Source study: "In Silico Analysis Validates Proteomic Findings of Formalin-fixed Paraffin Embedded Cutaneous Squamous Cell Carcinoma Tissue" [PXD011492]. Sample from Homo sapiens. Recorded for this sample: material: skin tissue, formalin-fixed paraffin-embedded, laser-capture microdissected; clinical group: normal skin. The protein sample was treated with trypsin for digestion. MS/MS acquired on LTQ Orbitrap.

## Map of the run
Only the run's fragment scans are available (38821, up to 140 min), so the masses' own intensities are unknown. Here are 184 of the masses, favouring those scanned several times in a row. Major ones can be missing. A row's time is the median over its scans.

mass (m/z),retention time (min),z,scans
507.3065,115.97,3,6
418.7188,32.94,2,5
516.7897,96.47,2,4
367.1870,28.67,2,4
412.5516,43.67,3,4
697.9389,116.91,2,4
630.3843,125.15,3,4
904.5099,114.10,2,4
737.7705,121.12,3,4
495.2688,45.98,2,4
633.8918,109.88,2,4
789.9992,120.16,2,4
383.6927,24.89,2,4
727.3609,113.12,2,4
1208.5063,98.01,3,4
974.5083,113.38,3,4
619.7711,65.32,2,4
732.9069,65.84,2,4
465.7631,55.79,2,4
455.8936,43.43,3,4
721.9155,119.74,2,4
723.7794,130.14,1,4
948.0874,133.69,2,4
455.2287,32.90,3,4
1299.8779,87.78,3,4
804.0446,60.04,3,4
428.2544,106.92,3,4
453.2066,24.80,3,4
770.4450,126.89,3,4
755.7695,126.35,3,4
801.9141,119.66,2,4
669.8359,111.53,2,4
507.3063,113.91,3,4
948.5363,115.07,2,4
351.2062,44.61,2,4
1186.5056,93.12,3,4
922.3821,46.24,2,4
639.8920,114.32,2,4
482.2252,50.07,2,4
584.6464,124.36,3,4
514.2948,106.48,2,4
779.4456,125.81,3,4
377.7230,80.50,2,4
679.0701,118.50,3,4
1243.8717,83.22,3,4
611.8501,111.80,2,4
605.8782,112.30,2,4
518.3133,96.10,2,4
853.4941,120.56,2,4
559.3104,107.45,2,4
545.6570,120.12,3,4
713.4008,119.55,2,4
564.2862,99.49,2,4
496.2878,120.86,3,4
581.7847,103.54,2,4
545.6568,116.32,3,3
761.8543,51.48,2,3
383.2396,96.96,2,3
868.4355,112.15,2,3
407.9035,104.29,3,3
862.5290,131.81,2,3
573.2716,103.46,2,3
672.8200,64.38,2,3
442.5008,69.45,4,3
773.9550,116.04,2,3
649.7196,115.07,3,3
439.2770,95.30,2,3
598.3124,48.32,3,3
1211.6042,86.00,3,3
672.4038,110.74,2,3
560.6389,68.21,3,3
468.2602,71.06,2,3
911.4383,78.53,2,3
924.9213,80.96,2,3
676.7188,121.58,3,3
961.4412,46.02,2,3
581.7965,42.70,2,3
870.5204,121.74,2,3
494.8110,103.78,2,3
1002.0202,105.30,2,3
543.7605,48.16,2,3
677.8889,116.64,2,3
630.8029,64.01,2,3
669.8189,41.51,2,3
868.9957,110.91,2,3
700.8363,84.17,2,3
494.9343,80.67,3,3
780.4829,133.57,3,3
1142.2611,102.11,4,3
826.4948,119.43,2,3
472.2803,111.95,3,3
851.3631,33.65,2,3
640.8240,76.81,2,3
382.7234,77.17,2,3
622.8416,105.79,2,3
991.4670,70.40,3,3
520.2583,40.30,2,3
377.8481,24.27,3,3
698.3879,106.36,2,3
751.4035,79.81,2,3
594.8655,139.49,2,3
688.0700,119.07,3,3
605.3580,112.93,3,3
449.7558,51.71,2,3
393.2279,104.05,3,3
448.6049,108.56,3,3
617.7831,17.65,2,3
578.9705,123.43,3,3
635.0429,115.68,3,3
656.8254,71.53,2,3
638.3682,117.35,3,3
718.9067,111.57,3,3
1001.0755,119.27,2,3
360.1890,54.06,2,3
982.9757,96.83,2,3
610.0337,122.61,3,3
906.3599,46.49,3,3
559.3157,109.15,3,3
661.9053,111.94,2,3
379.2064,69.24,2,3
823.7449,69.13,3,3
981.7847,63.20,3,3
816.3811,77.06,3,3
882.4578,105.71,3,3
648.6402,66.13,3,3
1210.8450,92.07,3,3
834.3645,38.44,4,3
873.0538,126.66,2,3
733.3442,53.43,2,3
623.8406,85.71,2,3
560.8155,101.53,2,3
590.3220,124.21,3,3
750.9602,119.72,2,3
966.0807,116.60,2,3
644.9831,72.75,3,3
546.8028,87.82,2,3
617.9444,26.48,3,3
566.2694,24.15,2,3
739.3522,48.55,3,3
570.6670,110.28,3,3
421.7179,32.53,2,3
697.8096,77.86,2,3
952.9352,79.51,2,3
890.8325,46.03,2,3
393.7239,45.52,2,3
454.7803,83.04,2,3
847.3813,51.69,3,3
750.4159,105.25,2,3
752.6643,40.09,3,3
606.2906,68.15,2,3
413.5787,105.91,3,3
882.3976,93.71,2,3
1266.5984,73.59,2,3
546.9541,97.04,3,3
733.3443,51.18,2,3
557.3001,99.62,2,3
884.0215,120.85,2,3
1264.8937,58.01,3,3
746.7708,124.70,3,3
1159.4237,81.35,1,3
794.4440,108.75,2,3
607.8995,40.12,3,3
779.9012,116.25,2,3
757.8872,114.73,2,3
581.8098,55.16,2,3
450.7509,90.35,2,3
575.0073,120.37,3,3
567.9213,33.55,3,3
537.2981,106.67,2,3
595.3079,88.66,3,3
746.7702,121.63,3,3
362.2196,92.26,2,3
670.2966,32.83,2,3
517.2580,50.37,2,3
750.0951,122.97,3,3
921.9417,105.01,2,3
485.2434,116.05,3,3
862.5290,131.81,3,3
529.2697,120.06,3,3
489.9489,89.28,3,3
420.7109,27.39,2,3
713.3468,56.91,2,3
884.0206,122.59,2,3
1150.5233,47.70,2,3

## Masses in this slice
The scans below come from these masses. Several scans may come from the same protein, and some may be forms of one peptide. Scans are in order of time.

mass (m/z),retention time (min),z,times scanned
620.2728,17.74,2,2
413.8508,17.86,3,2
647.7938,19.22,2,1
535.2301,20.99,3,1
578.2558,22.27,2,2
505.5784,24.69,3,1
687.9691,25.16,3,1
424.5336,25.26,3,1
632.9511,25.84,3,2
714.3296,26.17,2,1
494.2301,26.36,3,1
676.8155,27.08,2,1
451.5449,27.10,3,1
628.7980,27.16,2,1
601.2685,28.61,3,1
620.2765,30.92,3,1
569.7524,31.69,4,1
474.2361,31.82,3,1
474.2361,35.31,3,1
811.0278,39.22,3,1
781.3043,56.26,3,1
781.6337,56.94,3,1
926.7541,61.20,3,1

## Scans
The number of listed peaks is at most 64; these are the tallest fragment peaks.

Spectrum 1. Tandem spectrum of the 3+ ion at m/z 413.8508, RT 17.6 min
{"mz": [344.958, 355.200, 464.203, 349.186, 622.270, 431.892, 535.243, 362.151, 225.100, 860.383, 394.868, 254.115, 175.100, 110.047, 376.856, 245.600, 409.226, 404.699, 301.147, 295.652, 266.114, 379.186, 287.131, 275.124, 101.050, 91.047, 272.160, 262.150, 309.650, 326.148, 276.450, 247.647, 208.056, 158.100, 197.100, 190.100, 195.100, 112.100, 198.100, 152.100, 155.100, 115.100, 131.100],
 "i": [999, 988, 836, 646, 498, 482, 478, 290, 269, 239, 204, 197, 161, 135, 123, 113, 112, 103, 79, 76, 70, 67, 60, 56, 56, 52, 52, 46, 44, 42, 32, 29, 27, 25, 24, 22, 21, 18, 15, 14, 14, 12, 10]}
Explained peaks: y2 262.150, y3 349.186, y4 464.203, y5 535.243, y6 622.270, b2 225.100, b3 362.151, y8-H2O 860.383, a2 197.100, internal-HH 275.124, internal-QSA 287.131
Match: SHHQQSADSSR [0.99]

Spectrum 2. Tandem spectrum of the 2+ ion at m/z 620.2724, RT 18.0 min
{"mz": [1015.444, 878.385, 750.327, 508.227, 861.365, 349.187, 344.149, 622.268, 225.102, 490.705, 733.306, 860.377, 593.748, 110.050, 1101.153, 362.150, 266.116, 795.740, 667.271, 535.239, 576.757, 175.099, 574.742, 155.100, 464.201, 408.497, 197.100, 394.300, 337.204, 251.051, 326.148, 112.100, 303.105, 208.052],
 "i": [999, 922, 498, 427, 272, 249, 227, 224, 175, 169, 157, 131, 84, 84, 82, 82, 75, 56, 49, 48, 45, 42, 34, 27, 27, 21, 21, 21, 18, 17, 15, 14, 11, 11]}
The same neutral mass as scan 1, at another charge and at about the same time. The peaks in common include that scan's b2, b3, y3, y4, y5 and y6.
Explained peaks: y3 349.187, y4 464.201, y5 535.239, y6 622.268, y7 750.327, y8 878.385, y9 1015.444, y9^2 508.227, y10^2 576.757, b2 225.102, b3 362.150, y7-NH3 733.306, y8-H2O 860.377, y8-NH3 861.365, b3-H2O 344.149, a2 197.100
Match: SHHQQSADSSR [0.99]

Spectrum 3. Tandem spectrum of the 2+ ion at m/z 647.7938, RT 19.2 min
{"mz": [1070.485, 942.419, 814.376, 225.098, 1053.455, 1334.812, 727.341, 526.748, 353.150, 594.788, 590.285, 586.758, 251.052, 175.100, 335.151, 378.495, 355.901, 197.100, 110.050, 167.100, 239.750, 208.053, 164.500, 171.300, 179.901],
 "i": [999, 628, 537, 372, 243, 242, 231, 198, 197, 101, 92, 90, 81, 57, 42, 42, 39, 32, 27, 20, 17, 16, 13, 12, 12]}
Explained peaks: y5 590.285, y6 727.341, y7 814.376, y8 942.419, y9 1070.485, b2 225.098, b3 353.150, y9-NH3 1053.455, y9-H2O^2 526.748, a2 197.100
Match: SHQQSHQESAR [0.99]

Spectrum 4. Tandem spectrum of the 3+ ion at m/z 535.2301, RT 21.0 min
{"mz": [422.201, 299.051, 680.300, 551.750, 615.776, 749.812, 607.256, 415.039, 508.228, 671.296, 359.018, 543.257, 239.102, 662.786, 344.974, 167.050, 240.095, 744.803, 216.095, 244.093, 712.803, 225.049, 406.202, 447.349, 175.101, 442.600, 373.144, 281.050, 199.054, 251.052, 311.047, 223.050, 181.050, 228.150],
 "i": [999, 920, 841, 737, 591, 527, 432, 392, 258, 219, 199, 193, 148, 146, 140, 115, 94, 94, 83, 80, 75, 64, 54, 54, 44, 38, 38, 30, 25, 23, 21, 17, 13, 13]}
Explained peaks: y4 406.202, y5 543.257, y10^2 508.228, y11^2 551.750, y12^2 615.776, y13^2 680.300, b2 244.093, y12-NH3^2 607.256, y13-H2O^2 671.296, a2 216.095
Match: NEEQSGDGSRHSGSR with an M+1 precursor [0.90]

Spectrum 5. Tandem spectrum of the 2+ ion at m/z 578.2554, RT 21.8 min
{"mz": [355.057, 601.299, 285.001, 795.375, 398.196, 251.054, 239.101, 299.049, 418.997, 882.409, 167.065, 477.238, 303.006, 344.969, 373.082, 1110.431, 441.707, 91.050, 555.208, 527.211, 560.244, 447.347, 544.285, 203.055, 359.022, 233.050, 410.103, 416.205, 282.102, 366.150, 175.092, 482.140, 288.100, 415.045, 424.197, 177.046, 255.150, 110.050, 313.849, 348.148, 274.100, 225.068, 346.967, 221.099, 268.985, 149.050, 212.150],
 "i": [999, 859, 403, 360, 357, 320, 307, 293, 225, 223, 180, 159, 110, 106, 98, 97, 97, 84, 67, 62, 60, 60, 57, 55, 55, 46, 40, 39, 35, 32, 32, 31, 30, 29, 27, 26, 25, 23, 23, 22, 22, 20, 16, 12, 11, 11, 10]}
Explained peaks: y5 544.285, y6 601.299, y7 795.375, y7^2 398.196, y8 882.409, y8^2 441.707, b3 274.100, b5 555.208
Match: SDASH(cam)GQSGPR [0.90]

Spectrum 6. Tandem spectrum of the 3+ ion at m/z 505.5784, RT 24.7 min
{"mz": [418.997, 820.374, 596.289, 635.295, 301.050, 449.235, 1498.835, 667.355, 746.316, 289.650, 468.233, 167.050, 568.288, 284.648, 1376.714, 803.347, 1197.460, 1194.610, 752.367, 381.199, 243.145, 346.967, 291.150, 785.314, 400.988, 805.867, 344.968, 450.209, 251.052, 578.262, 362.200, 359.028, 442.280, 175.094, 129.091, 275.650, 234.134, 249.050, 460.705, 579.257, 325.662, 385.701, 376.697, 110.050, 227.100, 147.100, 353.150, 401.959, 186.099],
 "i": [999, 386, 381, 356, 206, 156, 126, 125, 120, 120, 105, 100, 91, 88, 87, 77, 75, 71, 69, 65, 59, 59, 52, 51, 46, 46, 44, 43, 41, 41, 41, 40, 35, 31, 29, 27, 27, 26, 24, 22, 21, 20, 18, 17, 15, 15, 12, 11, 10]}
Explained peaks: y4 362.200, y5 449.235, y7 635.295, y9 820.374, b3 381.199, b4 468.233, b5 596.289, b7 752.367, b7^2 376.697, y9-NH3 803.347, b5-NH3 579.257
Match: SRHSQVGQGESAGSK [0.99]

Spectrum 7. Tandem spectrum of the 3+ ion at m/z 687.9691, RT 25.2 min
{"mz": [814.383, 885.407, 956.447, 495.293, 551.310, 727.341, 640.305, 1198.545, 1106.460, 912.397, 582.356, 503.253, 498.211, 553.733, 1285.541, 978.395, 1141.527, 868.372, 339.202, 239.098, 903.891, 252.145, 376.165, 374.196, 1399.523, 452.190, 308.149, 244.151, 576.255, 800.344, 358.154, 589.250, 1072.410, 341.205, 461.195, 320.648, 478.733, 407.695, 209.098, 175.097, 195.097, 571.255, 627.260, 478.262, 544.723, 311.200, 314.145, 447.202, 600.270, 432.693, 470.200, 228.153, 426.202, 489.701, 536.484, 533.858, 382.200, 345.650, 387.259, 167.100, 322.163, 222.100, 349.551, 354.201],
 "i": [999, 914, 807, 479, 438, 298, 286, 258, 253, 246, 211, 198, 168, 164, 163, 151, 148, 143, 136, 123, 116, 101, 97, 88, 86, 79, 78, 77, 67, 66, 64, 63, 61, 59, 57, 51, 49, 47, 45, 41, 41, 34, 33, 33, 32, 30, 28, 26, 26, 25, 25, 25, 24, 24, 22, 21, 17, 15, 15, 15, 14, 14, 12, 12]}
Explained peaks: y4 503.253, y5 640.305, y6 727.341, y7 814.383, y7^2 407.695, y8 885.407, y9 956.447, y9^2 478.733, y11 1141.527, y11^2 571.255, y12 1198.545, y18^2 912.397, b3 376.165, b4 447.202, b5 576.255, b6^2 345.650, b9^2 461.195, b10 978.395, b10^2 489.701, b11 1106.460, b11^2 553.733, b12^2 589.250, y8-NH3 868.372, y18-NH3^2 903.891, b3-H2O 358.154, b9-H2O^2 452.190, b11-H2O^2 544.723, internal-GGQA 314.145
Match: THHAENSSGGQAASSHEQAR [0.99]

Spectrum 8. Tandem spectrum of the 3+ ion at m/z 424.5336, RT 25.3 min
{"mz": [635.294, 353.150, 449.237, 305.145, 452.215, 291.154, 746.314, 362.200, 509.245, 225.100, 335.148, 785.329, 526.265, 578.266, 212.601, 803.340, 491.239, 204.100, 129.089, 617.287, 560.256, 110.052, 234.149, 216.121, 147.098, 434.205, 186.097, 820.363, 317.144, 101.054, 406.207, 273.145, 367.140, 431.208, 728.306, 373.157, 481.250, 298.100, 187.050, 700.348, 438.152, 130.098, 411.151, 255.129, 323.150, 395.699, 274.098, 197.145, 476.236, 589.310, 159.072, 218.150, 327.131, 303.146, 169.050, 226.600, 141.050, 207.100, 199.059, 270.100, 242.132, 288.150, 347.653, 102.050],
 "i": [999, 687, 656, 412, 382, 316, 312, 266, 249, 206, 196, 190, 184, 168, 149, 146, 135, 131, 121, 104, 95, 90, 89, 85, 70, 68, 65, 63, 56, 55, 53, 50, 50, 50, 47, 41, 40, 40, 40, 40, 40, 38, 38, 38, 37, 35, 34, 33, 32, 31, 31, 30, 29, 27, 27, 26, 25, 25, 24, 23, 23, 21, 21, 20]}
Compared with scan 6, this peptide measures about 243.13 Da lighter. The peaks in common include that scan's y4, y5 and y7. Shifted by that mass, divided by the ion's charge: that scan's b4 to 225.100 (b2 here), b5 to 353.150 (b3 here), b7 to 509.245 (b5 here), b7^2 to 255.129 (b5^2 here).
Explained peaks: y2 234.149, y4 362.200, y5 449.237, y7 635.294, b2 225.100, b3 353.150, b5 509.245, b5^2 255.129, y6-H2O 560.256, y7-H2O 617.287, y9-NH3 803.340, b3-H2O 335.148, b5-H2O 491.239, a5 481.250
Match: HSQVGQGESAGSK [0.95]

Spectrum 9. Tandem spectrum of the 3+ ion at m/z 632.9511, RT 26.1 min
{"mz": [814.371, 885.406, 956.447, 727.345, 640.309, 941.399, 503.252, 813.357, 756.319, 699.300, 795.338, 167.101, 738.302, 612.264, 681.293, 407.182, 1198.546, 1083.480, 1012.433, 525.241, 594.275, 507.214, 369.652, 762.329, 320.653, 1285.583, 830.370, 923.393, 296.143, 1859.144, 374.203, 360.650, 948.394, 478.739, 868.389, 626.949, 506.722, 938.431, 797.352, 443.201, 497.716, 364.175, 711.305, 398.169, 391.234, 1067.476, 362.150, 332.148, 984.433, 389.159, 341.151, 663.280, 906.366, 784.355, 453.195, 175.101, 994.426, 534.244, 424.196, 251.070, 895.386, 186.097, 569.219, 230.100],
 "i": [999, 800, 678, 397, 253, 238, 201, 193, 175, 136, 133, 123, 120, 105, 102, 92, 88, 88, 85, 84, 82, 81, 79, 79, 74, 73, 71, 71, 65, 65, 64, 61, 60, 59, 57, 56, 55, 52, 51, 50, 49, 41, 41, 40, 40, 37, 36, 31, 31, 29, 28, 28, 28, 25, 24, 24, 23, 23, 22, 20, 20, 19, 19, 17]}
Explained peaks: y4 503.252, y5 640.309, y6 727.345, y6^2 364.175, y7 814.371, y8 885.406, y8^2 443.201, y9 956.447, y9^2 478.739, y12 1198.546, y13 1285.583, b3 424.196, b4 525.241, b5 612.264, b6 699.300, b7 756.319, b8 813.357, b8^2 407.182, b9 941.399, b10 1012.433, b10^2 506.722, b11 1083.480, b15^2 762.329, y7-NH3 797.352, y8-NH3 868.389, y9-H2O 938.431, y10-NH3 1067.476, y10-NH3^2 534.244, b6-H2O 681.293, b6-H2O^2 341.151, b7-H2O 738.302, b7-H2O^2 369.652, b8-H2O 795.338, b8-H2O^2 398.169, b9-H2O 923.393, b10-H2O 994.426, b10-H2O^2 497.716, precursor-H2O^3 626.949
Match: (cam)-HTQTSSGGQAASSHEQAR [0.50]; or H(cam)TQTSSGGQAASSHEQAR [0.25]; or anything else [0.25]
The doubt is over which residue is modified.

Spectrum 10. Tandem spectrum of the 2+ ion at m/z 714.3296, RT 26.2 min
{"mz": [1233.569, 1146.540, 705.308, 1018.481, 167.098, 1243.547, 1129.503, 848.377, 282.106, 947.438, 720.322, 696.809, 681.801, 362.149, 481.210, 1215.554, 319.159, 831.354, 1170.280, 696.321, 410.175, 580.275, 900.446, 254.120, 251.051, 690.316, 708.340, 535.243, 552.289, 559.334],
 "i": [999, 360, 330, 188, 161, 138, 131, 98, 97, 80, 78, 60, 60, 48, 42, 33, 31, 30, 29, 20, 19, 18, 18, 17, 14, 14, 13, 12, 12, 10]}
Explained peaks: y5 535.243, y7 720.322, y8 848.377, y9 947.438, y10 1018.481, y11 1146.540, y12 1233.569, b3 410.175, b4 481.210, b5 580.275, b6 708.340, y8-NH3 831.354, y11-NH3 1129.503, y12-H2O 1215.554, b6-H2O 690.316, a2 254.120
Match: H(cam)SQAVQGQSEGSR [0.70]; or (cam)-HSQAVQGQSEGSR [0.20]
The doubt is over which residue is modified.

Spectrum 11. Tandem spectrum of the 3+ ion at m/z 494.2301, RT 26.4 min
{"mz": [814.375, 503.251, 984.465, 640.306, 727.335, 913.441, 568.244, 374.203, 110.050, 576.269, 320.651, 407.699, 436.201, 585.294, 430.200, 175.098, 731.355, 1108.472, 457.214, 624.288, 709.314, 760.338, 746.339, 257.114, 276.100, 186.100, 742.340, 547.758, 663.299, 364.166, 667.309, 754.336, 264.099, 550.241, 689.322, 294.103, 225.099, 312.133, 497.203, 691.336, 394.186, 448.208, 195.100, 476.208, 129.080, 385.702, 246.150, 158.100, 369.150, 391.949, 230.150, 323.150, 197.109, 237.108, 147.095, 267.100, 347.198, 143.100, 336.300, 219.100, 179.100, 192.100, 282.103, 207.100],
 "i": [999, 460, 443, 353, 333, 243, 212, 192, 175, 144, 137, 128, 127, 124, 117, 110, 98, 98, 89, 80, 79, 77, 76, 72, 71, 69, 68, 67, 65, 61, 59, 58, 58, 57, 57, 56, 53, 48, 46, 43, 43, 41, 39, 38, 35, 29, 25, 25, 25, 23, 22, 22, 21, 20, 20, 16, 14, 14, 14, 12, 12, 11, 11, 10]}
Explained peaks: y2 246.150, y4 503.251, y5 640.306, y6 727.335, y7 814.375, y7^2 407.699, y8 913.441, y9 984.465, y11^2 585.294, b3 312.133, b4 369.150, b5 497.203, b6 568.244, b7 667.309, b8 754.336, y3-NH3^2 179.100, y10-H2O^2 547.758, y11-H2O^2 576.269, b6-H2O 550.241, internal-SH 225.099
Match: SSHGQAVSSHEQAR [0.99]

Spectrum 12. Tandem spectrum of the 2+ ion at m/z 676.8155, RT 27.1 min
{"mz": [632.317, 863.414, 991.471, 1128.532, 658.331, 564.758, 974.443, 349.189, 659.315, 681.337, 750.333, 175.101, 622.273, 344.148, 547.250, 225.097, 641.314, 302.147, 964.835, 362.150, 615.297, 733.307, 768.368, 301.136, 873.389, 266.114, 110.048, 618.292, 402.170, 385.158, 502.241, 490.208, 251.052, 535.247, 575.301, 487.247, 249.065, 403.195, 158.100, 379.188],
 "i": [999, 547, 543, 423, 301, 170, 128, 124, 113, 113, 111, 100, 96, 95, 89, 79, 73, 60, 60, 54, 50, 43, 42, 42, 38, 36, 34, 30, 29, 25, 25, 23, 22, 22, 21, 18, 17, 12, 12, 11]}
Explained peaks: y5 535.247, y6 622.273, y7 750.333, y8 863.414, y9 991.471, y10 1128.532, b2 225.097, b3 362.150, b4 490.208, y7-NH3 733.307, y9-NH3 974.443, b3-H2O 344.148
Match: SHHQLQSADSSR [0.99]

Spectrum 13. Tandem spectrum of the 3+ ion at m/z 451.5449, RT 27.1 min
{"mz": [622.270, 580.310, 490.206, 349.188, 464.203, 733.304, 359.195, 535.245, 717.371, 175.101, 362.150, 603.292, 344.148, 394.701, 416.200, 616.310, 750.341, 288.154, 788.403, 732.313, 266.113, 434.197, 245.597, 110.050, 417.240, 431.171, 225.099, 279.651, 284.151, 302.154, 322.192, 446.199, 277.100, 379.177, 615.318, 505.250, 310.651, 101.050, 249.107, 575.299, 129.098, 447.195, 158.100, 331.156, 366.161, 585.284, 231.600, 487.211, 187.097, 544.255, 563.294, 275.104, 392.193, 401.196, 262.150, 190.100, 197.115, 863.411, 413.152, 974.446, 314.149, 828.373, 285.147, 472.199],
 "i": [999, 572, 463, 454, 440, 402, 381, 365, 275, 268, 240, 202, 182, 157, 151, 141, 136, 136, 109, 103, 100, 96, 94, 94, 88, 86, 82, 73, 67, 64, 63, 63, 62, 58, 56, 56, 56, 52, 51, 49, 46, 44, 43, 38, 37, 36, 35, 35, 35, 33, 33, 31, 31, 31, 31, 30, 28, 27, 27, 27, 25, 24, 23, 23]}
The same neutral mass as scan 12, at another charge and at about the same time. The peaks in common include that scan's b2, b3, b4, y5, y6, y7 and y8.
Explained peaks: y2 262.150, y3 349.188, y4 464.203, y5 535.245, y6 622.270, y7 750.341, y8 863.411, b2 225.099, b3 362.150, b4 490.206, b5 603.292, b5^2 302.154, y4-H2O 446.199, y7-H2O 732.313, y7-NH3 733.304, y9-NH3 974.446, b3-H2O 344.148, b4-H2O 472.199, b5-H2O 585.284, a5 575.299
Match: SHHQLQSADSSR [0.99]

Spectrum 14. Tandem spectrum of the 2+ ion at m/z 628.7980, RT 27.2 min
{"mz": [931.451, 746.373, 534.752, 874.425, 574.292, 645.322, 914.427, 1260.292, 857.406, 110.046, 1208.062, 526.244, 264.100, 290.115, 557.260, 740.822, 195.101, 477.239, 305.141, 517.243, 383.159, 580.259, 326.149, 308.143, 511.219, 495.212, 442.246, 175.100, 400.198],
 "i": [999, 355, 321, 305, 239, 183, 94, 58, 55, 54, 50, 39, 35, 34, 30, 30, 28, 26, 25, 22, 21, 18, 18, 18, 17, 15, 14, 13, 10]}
Explained peaks: y5 477.239, y6 574.292, y7 645.322, y8 746.373, y9 874.425, y10 931.451, y11^2 534.752, b3 326.149, b4 383.159, b5 511.219, y6-NH3 557.260, y9-NH3 857.406, y10-NH3 914.427, y11-NH3^2 526.244
Match: STHGQTAPSTGGR [0.99]

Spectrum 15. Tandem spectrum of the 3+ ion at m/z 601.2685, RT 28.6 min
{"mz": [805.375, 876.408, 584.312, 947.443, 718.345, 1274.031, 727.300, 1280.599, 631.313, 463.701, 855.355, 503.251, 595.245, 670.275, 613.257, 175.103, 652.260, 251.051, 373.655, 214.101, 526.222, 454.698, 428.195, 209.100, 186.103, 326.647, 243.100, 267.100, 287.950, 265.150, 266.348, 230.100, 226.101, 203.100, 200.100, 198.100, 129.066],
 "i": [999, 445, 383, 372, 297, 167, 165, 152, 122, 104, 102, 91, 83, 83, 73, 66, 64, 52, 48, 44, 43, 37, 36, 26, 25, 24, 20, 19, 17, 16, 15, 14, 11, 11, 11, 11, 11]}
Explained peaks: y4 503.251, y5 631.313, y6 718.345, y7 805.375, y8 876.408, y9 947.443, b2 209.100, b5 526.222, b6 613.257, b7 670.275, b8 727.300, b9 855.355, b10^2 463.701, b6-H2O 595.245, b7-H2O 652.260, b10-H2O^2 454.698, internal-QA 200.100
Match: HAETSSGGQAASSQEQAR [0.99]

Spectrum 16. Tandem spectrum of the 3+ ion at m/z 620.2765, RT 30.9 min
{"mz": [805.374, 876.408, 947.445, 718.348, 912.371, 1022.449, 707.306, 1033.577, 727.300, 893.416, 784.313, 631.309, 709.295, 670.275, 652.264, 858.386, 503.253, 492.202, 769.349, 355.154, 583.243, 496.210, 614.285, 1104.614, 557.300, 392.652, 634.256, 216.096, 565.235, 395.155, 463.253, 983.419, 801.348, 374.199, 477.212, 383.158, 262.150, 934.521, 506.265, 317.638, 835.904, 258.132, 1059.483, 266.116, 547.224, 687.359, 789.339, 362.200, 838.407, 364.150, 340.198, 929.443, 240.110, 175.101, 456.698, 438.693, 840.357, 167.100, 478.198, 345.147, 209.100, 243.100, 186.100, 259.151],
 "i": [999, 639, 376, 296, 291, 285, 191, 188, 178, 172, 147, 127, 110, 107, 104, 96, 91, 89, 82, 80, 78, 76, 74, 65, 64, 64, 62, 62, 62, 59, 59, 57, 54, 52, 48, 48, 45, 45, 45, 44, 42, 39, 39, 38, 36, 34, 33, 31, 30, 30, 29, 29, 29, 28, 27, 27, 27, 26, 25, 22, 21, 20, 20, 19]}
Explained peaks: y4 503.253, y5 631.309, y6 718.348, y7 805.374, y8 876.408, y9 947.445, b4 496.210, b5 583.243, b6 670.275, b7 727.300, b7^2 364.150, b8 784.313, b9 912.371, b9^2 456.698, b10 983.419, b10^2 492.202, y5-NH3 614.285, y8-H2O 858.386, y9-H2O 929.443, b4-H2O 478.198, b5-H2O 565.235, b6-H2O 652.264, b7-H2O 709.295, b7-H2O^2 355.154, internal-SQ 216.096
Match: (cam)-HAETSSGGQAASSQEQAR [0.30]; or HAE(cam)TSSGGQAASSQEQAR [0.25]; or H(cam)AETSSGGQAASSQEQAR [0.20]; or anything else [0.25]
The doubt is over which residue is modified.

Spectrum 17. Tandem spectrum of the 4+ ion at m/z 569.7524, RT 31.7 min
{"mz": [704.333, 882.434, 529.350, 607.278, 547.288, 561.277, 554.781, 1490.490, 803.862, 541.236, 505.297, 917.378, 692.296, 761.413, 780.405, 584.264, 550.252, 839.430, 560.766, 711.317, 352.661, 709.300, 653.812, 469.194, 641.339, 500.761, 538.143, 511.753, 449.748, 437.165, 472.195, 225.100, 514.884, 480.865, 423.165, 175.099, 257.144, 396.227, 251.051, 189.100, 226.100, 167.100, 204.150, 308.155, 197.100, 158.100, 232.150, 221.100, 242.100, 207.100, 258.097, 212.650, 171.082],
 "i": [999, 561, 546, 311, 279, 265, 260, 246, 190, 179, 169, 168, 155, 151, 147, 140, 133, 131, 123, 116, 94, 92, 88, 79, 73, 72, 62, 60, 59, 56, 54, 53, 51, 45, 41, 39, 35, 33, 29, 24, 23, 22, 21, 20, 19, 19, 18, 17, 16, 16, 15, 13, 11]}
Explained peaks: y6 550.252, y7 607.278, y8 704.333, y13^2 653.812, y14^2 711.317, y16^2 803.862, b2 225.100, b5 541.236, b7-H2O 709.300, a2 197.100
Match: HSTSQEGQDTIHGH(cam)PGSSSGGR [0.20]; or HSTSQEGQDTIH(cam)GHPGSSSGGR [0.15]; or anything else [0.65]
The doubt is over which residue is modified.

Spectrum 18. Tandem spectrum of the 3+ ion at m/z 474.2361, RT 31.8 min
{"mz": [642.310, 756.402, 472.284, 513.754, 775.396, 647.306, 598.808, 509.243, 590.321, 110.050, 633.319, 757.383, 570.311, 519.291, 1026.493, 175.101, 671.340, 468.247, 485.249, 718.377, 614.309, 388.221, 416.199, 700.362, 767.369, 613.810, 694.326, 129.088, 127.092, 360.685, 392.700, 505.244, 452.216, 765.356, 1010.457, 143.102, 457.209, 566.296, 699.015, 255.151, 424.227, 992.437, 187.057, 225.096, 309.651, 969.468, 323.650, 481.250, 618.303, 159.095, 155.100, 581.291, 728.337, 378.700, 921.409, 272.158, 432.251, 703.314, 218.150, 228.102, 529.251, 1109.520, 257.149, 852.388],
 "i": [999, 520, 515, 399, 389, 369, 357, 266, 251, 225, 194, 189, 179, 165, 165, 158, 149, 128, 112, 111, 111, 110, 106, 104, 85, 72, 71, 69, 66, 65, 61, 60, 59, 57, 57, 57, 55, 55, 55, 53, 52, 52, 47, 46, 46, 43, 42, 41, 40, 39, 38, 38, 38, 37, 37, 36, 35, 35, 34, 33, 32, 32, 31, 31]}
Explained peaks: y4 432.251, y5 519.291, y6 590.321, y7 718.377, y8 775.396, y9 969.468, y9^2 485.249, y10 1026.493, y10^2 513.754, y11^2 570.311, y12^2 598.808, y13^2 642.310, b2 225.096, b5 452.216, b6^2 323.650, b7 703.314, b8^2 416.199, y7-H2O 700.362, y8-H2O 757.383, y10-NH3^2 505.244, y13-H2O^2 633.319, a5 424.227
Match: HSGIGH(cam)GQASSAVR [0.90]

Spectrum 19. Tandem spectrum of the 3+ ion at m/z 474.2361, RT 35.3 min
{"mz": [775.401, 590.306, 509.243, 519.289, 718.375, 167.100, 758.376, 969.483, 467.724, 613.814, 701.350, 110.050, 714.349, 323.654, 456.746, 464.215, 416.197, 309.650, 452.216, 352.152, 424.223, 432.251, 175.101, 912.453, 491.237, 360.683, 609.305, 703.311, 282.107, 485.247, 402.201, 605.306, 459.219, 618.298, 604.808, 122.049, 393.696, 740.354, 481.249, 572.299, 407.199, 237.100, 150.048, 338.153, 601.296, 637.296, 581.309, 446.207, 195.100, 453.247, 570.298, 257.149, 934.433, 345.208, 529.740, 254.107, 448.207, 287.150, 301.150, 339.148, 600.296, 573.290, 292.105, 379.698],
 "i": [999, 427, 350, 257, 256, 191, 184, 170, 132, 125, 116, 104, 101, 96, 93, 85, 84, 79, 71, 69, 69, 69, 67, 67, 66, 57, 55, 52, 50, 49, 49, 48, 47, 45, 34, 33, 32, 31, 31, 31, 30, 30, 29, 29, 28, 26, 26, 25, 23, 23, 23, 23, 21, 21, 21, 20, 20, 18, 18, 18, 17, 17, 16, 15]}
Same precursor as scan 18, but 3 min later. A modification may sit on another residue here, which would move the fragments between the two sites. Recurring here: scan 18's b6^2, b7, b8^2, y4, y5, y7 and y8.
Explained peaks: y4 432.251, y5 519.289, y7 718.375, y8 775.401, y9 912.453, y10 969.483, y10^2 485.247, y12^2 570.298, y13^2 613.814, b4 452.216, b5 509.243, b6^2 323.654, b7 703.311, b8^2 416.197, y6-NH3 573.290, y6-NH3^2 287.150, y7-NH3 701.350, y8-NH3 758.376, y8-NH3^2 379.698, y13-H2O^2 604.808, y13-NH3^2 605.306, b5-H2O 491.237, b11-H2O^2 529.740, a5 481.249
Match: (cam)-HSGIGHGQASSAVR [0.70]; or H(cam)SGIGHGQASSAVR [0.20]
The doubt is over which residue is modified.

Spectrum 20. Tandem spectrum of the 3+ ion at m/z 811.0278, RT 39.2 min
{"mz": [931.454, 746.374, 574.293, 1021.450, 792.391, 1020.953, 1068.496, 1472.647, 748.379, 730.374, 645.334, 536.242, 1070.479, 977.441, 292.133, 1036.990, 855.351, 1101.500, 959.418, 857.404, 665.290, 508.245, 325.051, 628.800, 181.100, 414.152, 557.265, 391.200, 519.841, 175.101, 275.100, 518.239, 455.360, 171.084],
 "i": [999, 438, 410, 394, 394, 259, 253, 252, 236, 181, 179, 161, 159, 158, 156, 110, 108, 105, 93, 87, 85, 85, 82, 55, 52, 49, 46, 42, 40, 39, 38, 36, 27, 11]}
Compared with scan 14, this peptide measures about 1174.48 Da heavier. Shared peaks include that scan's y6, y7, y8 and y10.
Explained peaks: y6 574.293, y7 645.334, y8 746.374, y10 931.454, y13^2 628.800, y15 1472.647, y19^2 977.441, y20^2 1020.953, y21^2 1070.479, b2 292.133, b3 391.200, b8 959.418, b19^2 1021.450, y6-NH3 557.265, y9-NH3 857.404, b2-NH3 275.100
Match: YQVSSHEQSESTHGQTAPSTGGR [0.90]

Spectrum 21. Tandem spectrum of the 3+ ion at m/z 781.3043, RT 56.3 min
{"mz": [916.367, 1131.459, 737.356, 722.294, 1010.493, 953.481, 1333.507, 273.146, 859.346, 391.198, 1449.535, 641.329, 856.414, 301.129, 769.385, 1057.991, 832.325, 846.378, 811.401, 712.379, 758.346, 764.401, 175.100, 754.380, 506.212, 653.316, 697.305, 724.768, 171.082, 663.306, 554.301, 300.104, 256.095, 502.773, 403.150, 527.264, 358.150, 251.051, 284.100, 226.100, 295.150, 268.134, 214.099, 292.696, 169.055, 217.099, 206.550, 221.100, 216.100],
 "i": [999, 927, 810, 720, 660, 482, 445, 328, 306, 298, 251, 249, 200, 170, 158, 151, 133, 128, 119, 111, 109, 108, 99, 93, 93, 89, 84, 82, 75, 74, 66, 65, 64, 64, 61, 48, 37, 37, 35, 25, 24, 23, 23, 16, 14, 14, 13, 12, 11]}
Explained peaks: y3 391.198, y4 506.212, y6 722.294, y7 859.346, y8 916.367, y10 1131.459, y12 1333.507, y13^2 724.768, y15^2 832.325, b2 301.129, b3 358.150, b2-NH3 284.100
Match: NWGSSFSQDSDSQGHSEDSER [0.99]

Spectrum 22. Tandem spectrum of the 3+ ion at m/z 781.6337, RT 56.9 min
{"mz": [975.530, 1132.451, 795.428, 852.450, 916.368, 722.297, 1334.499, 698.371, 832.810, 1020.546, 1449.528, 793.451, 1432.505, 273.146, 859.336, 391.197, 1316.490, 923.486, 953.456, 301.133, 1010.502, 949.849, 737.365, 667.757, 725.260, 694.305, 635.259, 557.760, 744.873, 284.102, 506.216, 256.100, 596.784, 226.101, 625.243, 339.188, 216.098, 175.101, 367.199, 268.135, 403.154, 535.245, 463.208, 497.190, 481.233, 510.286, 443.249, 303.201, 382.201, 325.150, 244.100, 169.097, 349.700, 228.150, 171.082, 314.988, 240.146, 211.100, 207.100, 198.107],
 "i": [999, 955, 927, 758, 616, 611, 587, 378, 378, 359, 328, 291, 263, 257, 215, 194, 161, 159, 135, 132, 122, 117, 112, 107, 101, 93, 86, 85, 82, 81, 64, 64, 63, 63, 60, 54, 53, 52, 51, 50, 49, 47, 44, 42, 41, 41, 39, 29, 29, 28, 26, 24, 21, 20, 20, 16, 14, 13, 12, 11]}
Relative to scan 21, the neutral mass is about 0.99 Da heavier. The peaks in common include scan 21's b2, y3, y4, y6, y7 and y8. Shifted by that mass, divided by the ion's charge: that scan's y10 to 1132.451, y12 to 1334.499, y13^2 to 725.260, y15^2 to 832.810.
Explained peaks: y3 391.197, y4 506.216, y5 635.259, y6 722.297, y7 859.336, y8 916.368, y10 1132.451, y12 1334.499, y12^2 667.757, y13 1449.528, y13^2 725.260, y15^2 832.810, y17^2 949.849, b2 301.133, y12-H2O 1316.490, y13-NH3 1432.505, b2-NH3 284.102, internal-SQ 216.098
Match: NWGSSFSQDSDSQ(deam)GHSEDSER [0.98]

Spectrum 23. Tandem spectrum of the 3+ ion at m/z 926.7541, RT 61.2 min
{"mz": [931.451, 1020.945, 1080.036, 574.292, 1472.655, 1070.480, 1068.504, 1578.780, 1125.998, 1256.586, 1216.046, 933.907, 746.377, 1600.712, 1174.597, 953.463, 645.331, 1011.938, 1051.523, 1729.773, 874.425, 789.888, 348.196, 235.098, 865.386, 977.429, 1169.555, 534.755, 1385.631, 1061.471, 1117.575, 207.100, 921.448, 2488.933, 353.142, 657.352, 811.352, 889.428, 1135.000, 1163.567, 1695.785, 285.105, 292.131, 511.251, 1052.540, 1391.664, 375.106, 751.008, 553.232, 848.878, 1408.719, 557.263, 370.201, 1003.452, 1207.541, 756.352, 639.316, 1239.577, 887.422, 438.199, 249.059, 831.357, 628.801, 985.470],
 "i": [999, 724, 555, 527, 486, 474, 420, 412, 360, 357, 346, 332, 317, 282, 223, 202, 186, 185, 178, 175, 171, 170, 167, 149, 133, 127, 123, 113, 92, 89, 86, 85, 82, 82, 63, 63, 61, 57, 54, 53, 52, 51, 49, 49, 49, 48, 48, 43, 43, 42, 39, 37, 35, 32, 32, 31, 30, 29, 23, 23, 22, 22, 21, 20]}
Relative to scan 20, this peptide measures about 347.18 Da heavier. Shared peaks include that scan's y7, y8, y10, y13^2, y15, y19^2, y20^2 and y21^2. Moved by the same mass: scan 20's b2 to 639.316 (b5 here).
Explained peaks: y6 574.292, y7 645.331, y8 746.377, y9 874.425, y10 931.451, y11 1068.504, y11^2 534.755, y12 1169.555, y13 1256.586, y13^2 628.801, y14 1385.631, y15 1472.655, y16 1600.712, y17 1729.773, y17^2 865.386, y18^2 933.907, y19^2 977.429, y20^2 1020.945, y21^2 1070.480, y23^2 1216.046, b3 348.196, b4 511.251, b5 639.316, y6-NH3 557.263, y13-NH3 1239.577, y20-H2O^2 1011.938, y21-H2O^2 1061.471, y22-NH3^2 1125.998, y23-NH3^2 1207.541
Match: SFLYQVSSHEQSESTHGQTAPSTGGR [0.99]

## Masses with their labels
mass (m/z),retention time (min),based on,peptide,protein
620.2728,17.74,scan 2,SHHQQSADSSR,FLG
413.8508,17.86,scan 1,SHHQQSADSSR,FLG
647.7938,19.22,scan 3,SHQQSHQESAR,FLG
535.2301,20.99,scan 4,NEEQSGDGSRHSGSR with an M+1 precursor,FLG
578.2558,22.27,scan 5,SDASH(cam)GQSGPR,FLG
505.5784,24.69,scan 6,SRHSQVGQGESAGSK,FLG
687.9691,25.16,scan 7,THHAENSSGGQAASSHEQAR,FLG
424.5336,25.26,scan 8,HSQVGQGESAGSK,FLG
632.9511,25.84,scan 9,(cam)-HTQTSSGGQAASSHEQAR (only a guess),"FLG, if the peptide is right"
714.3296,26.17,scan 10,H(cam)SQAVQGQSEGSR (site uncertain),FLG
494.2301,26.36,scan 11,SSHGQAVSSHEQAR,FLG
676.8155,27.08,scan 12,SHHQLQSADSSR,FLG
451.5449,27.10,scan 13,SHHQLQSADSSR,FLG
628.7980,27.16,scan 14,STHGQTAPSTGGR,FLG
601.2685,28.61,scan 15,HAETSSGGQAASSQEQAR,FLG
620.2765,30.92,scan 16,(cam)-HAETSSGGQAASSQEQAR (only a guess),"FLG, if the peptide is right"
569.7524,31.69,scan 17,HSTSQEGQDTIHGH(cam)PGSSSGGR (only a guess),"FLG, if the peptide is right"
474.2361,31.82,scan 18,HSGIGH(cam)GQASSAVR,FLG
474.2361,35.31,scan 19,(cam)-HSGIGHGQASSAVR (site uncertain),FLG
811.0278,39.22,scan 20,YQVSSHEQSESTHGQTAPSTGGR,FLG
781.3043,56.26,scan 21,NWGSSFSQDSDSQGHSEDSER,FLG
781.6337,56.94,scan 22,NWGSSFSQDSDSQ(deam)GHSEDSER,FLG
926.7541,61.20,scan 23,SFLYQVSSHEQSESTHGQTAPSTGGR,FLG

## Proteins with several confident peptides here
- Scans 1, 2, 3, 4, 5, 6, 7, 8, 10, 11, 12, 13, 14, 15, 18, 19, 20, 21, 22 and 23: 16 peptides of Filaggrin (FLG, P20930). These scans cover residues 1337-1350, 1440-1465, 1528-1538, 1546-1560, 1571-1585, 1657-1674, 2007-2032, 2304-2323, 2332-2342, 2562-2582, 2715-2725 and 2870-2882 of its 4061 residues. Scans 9, 16 and 17 may belong here too.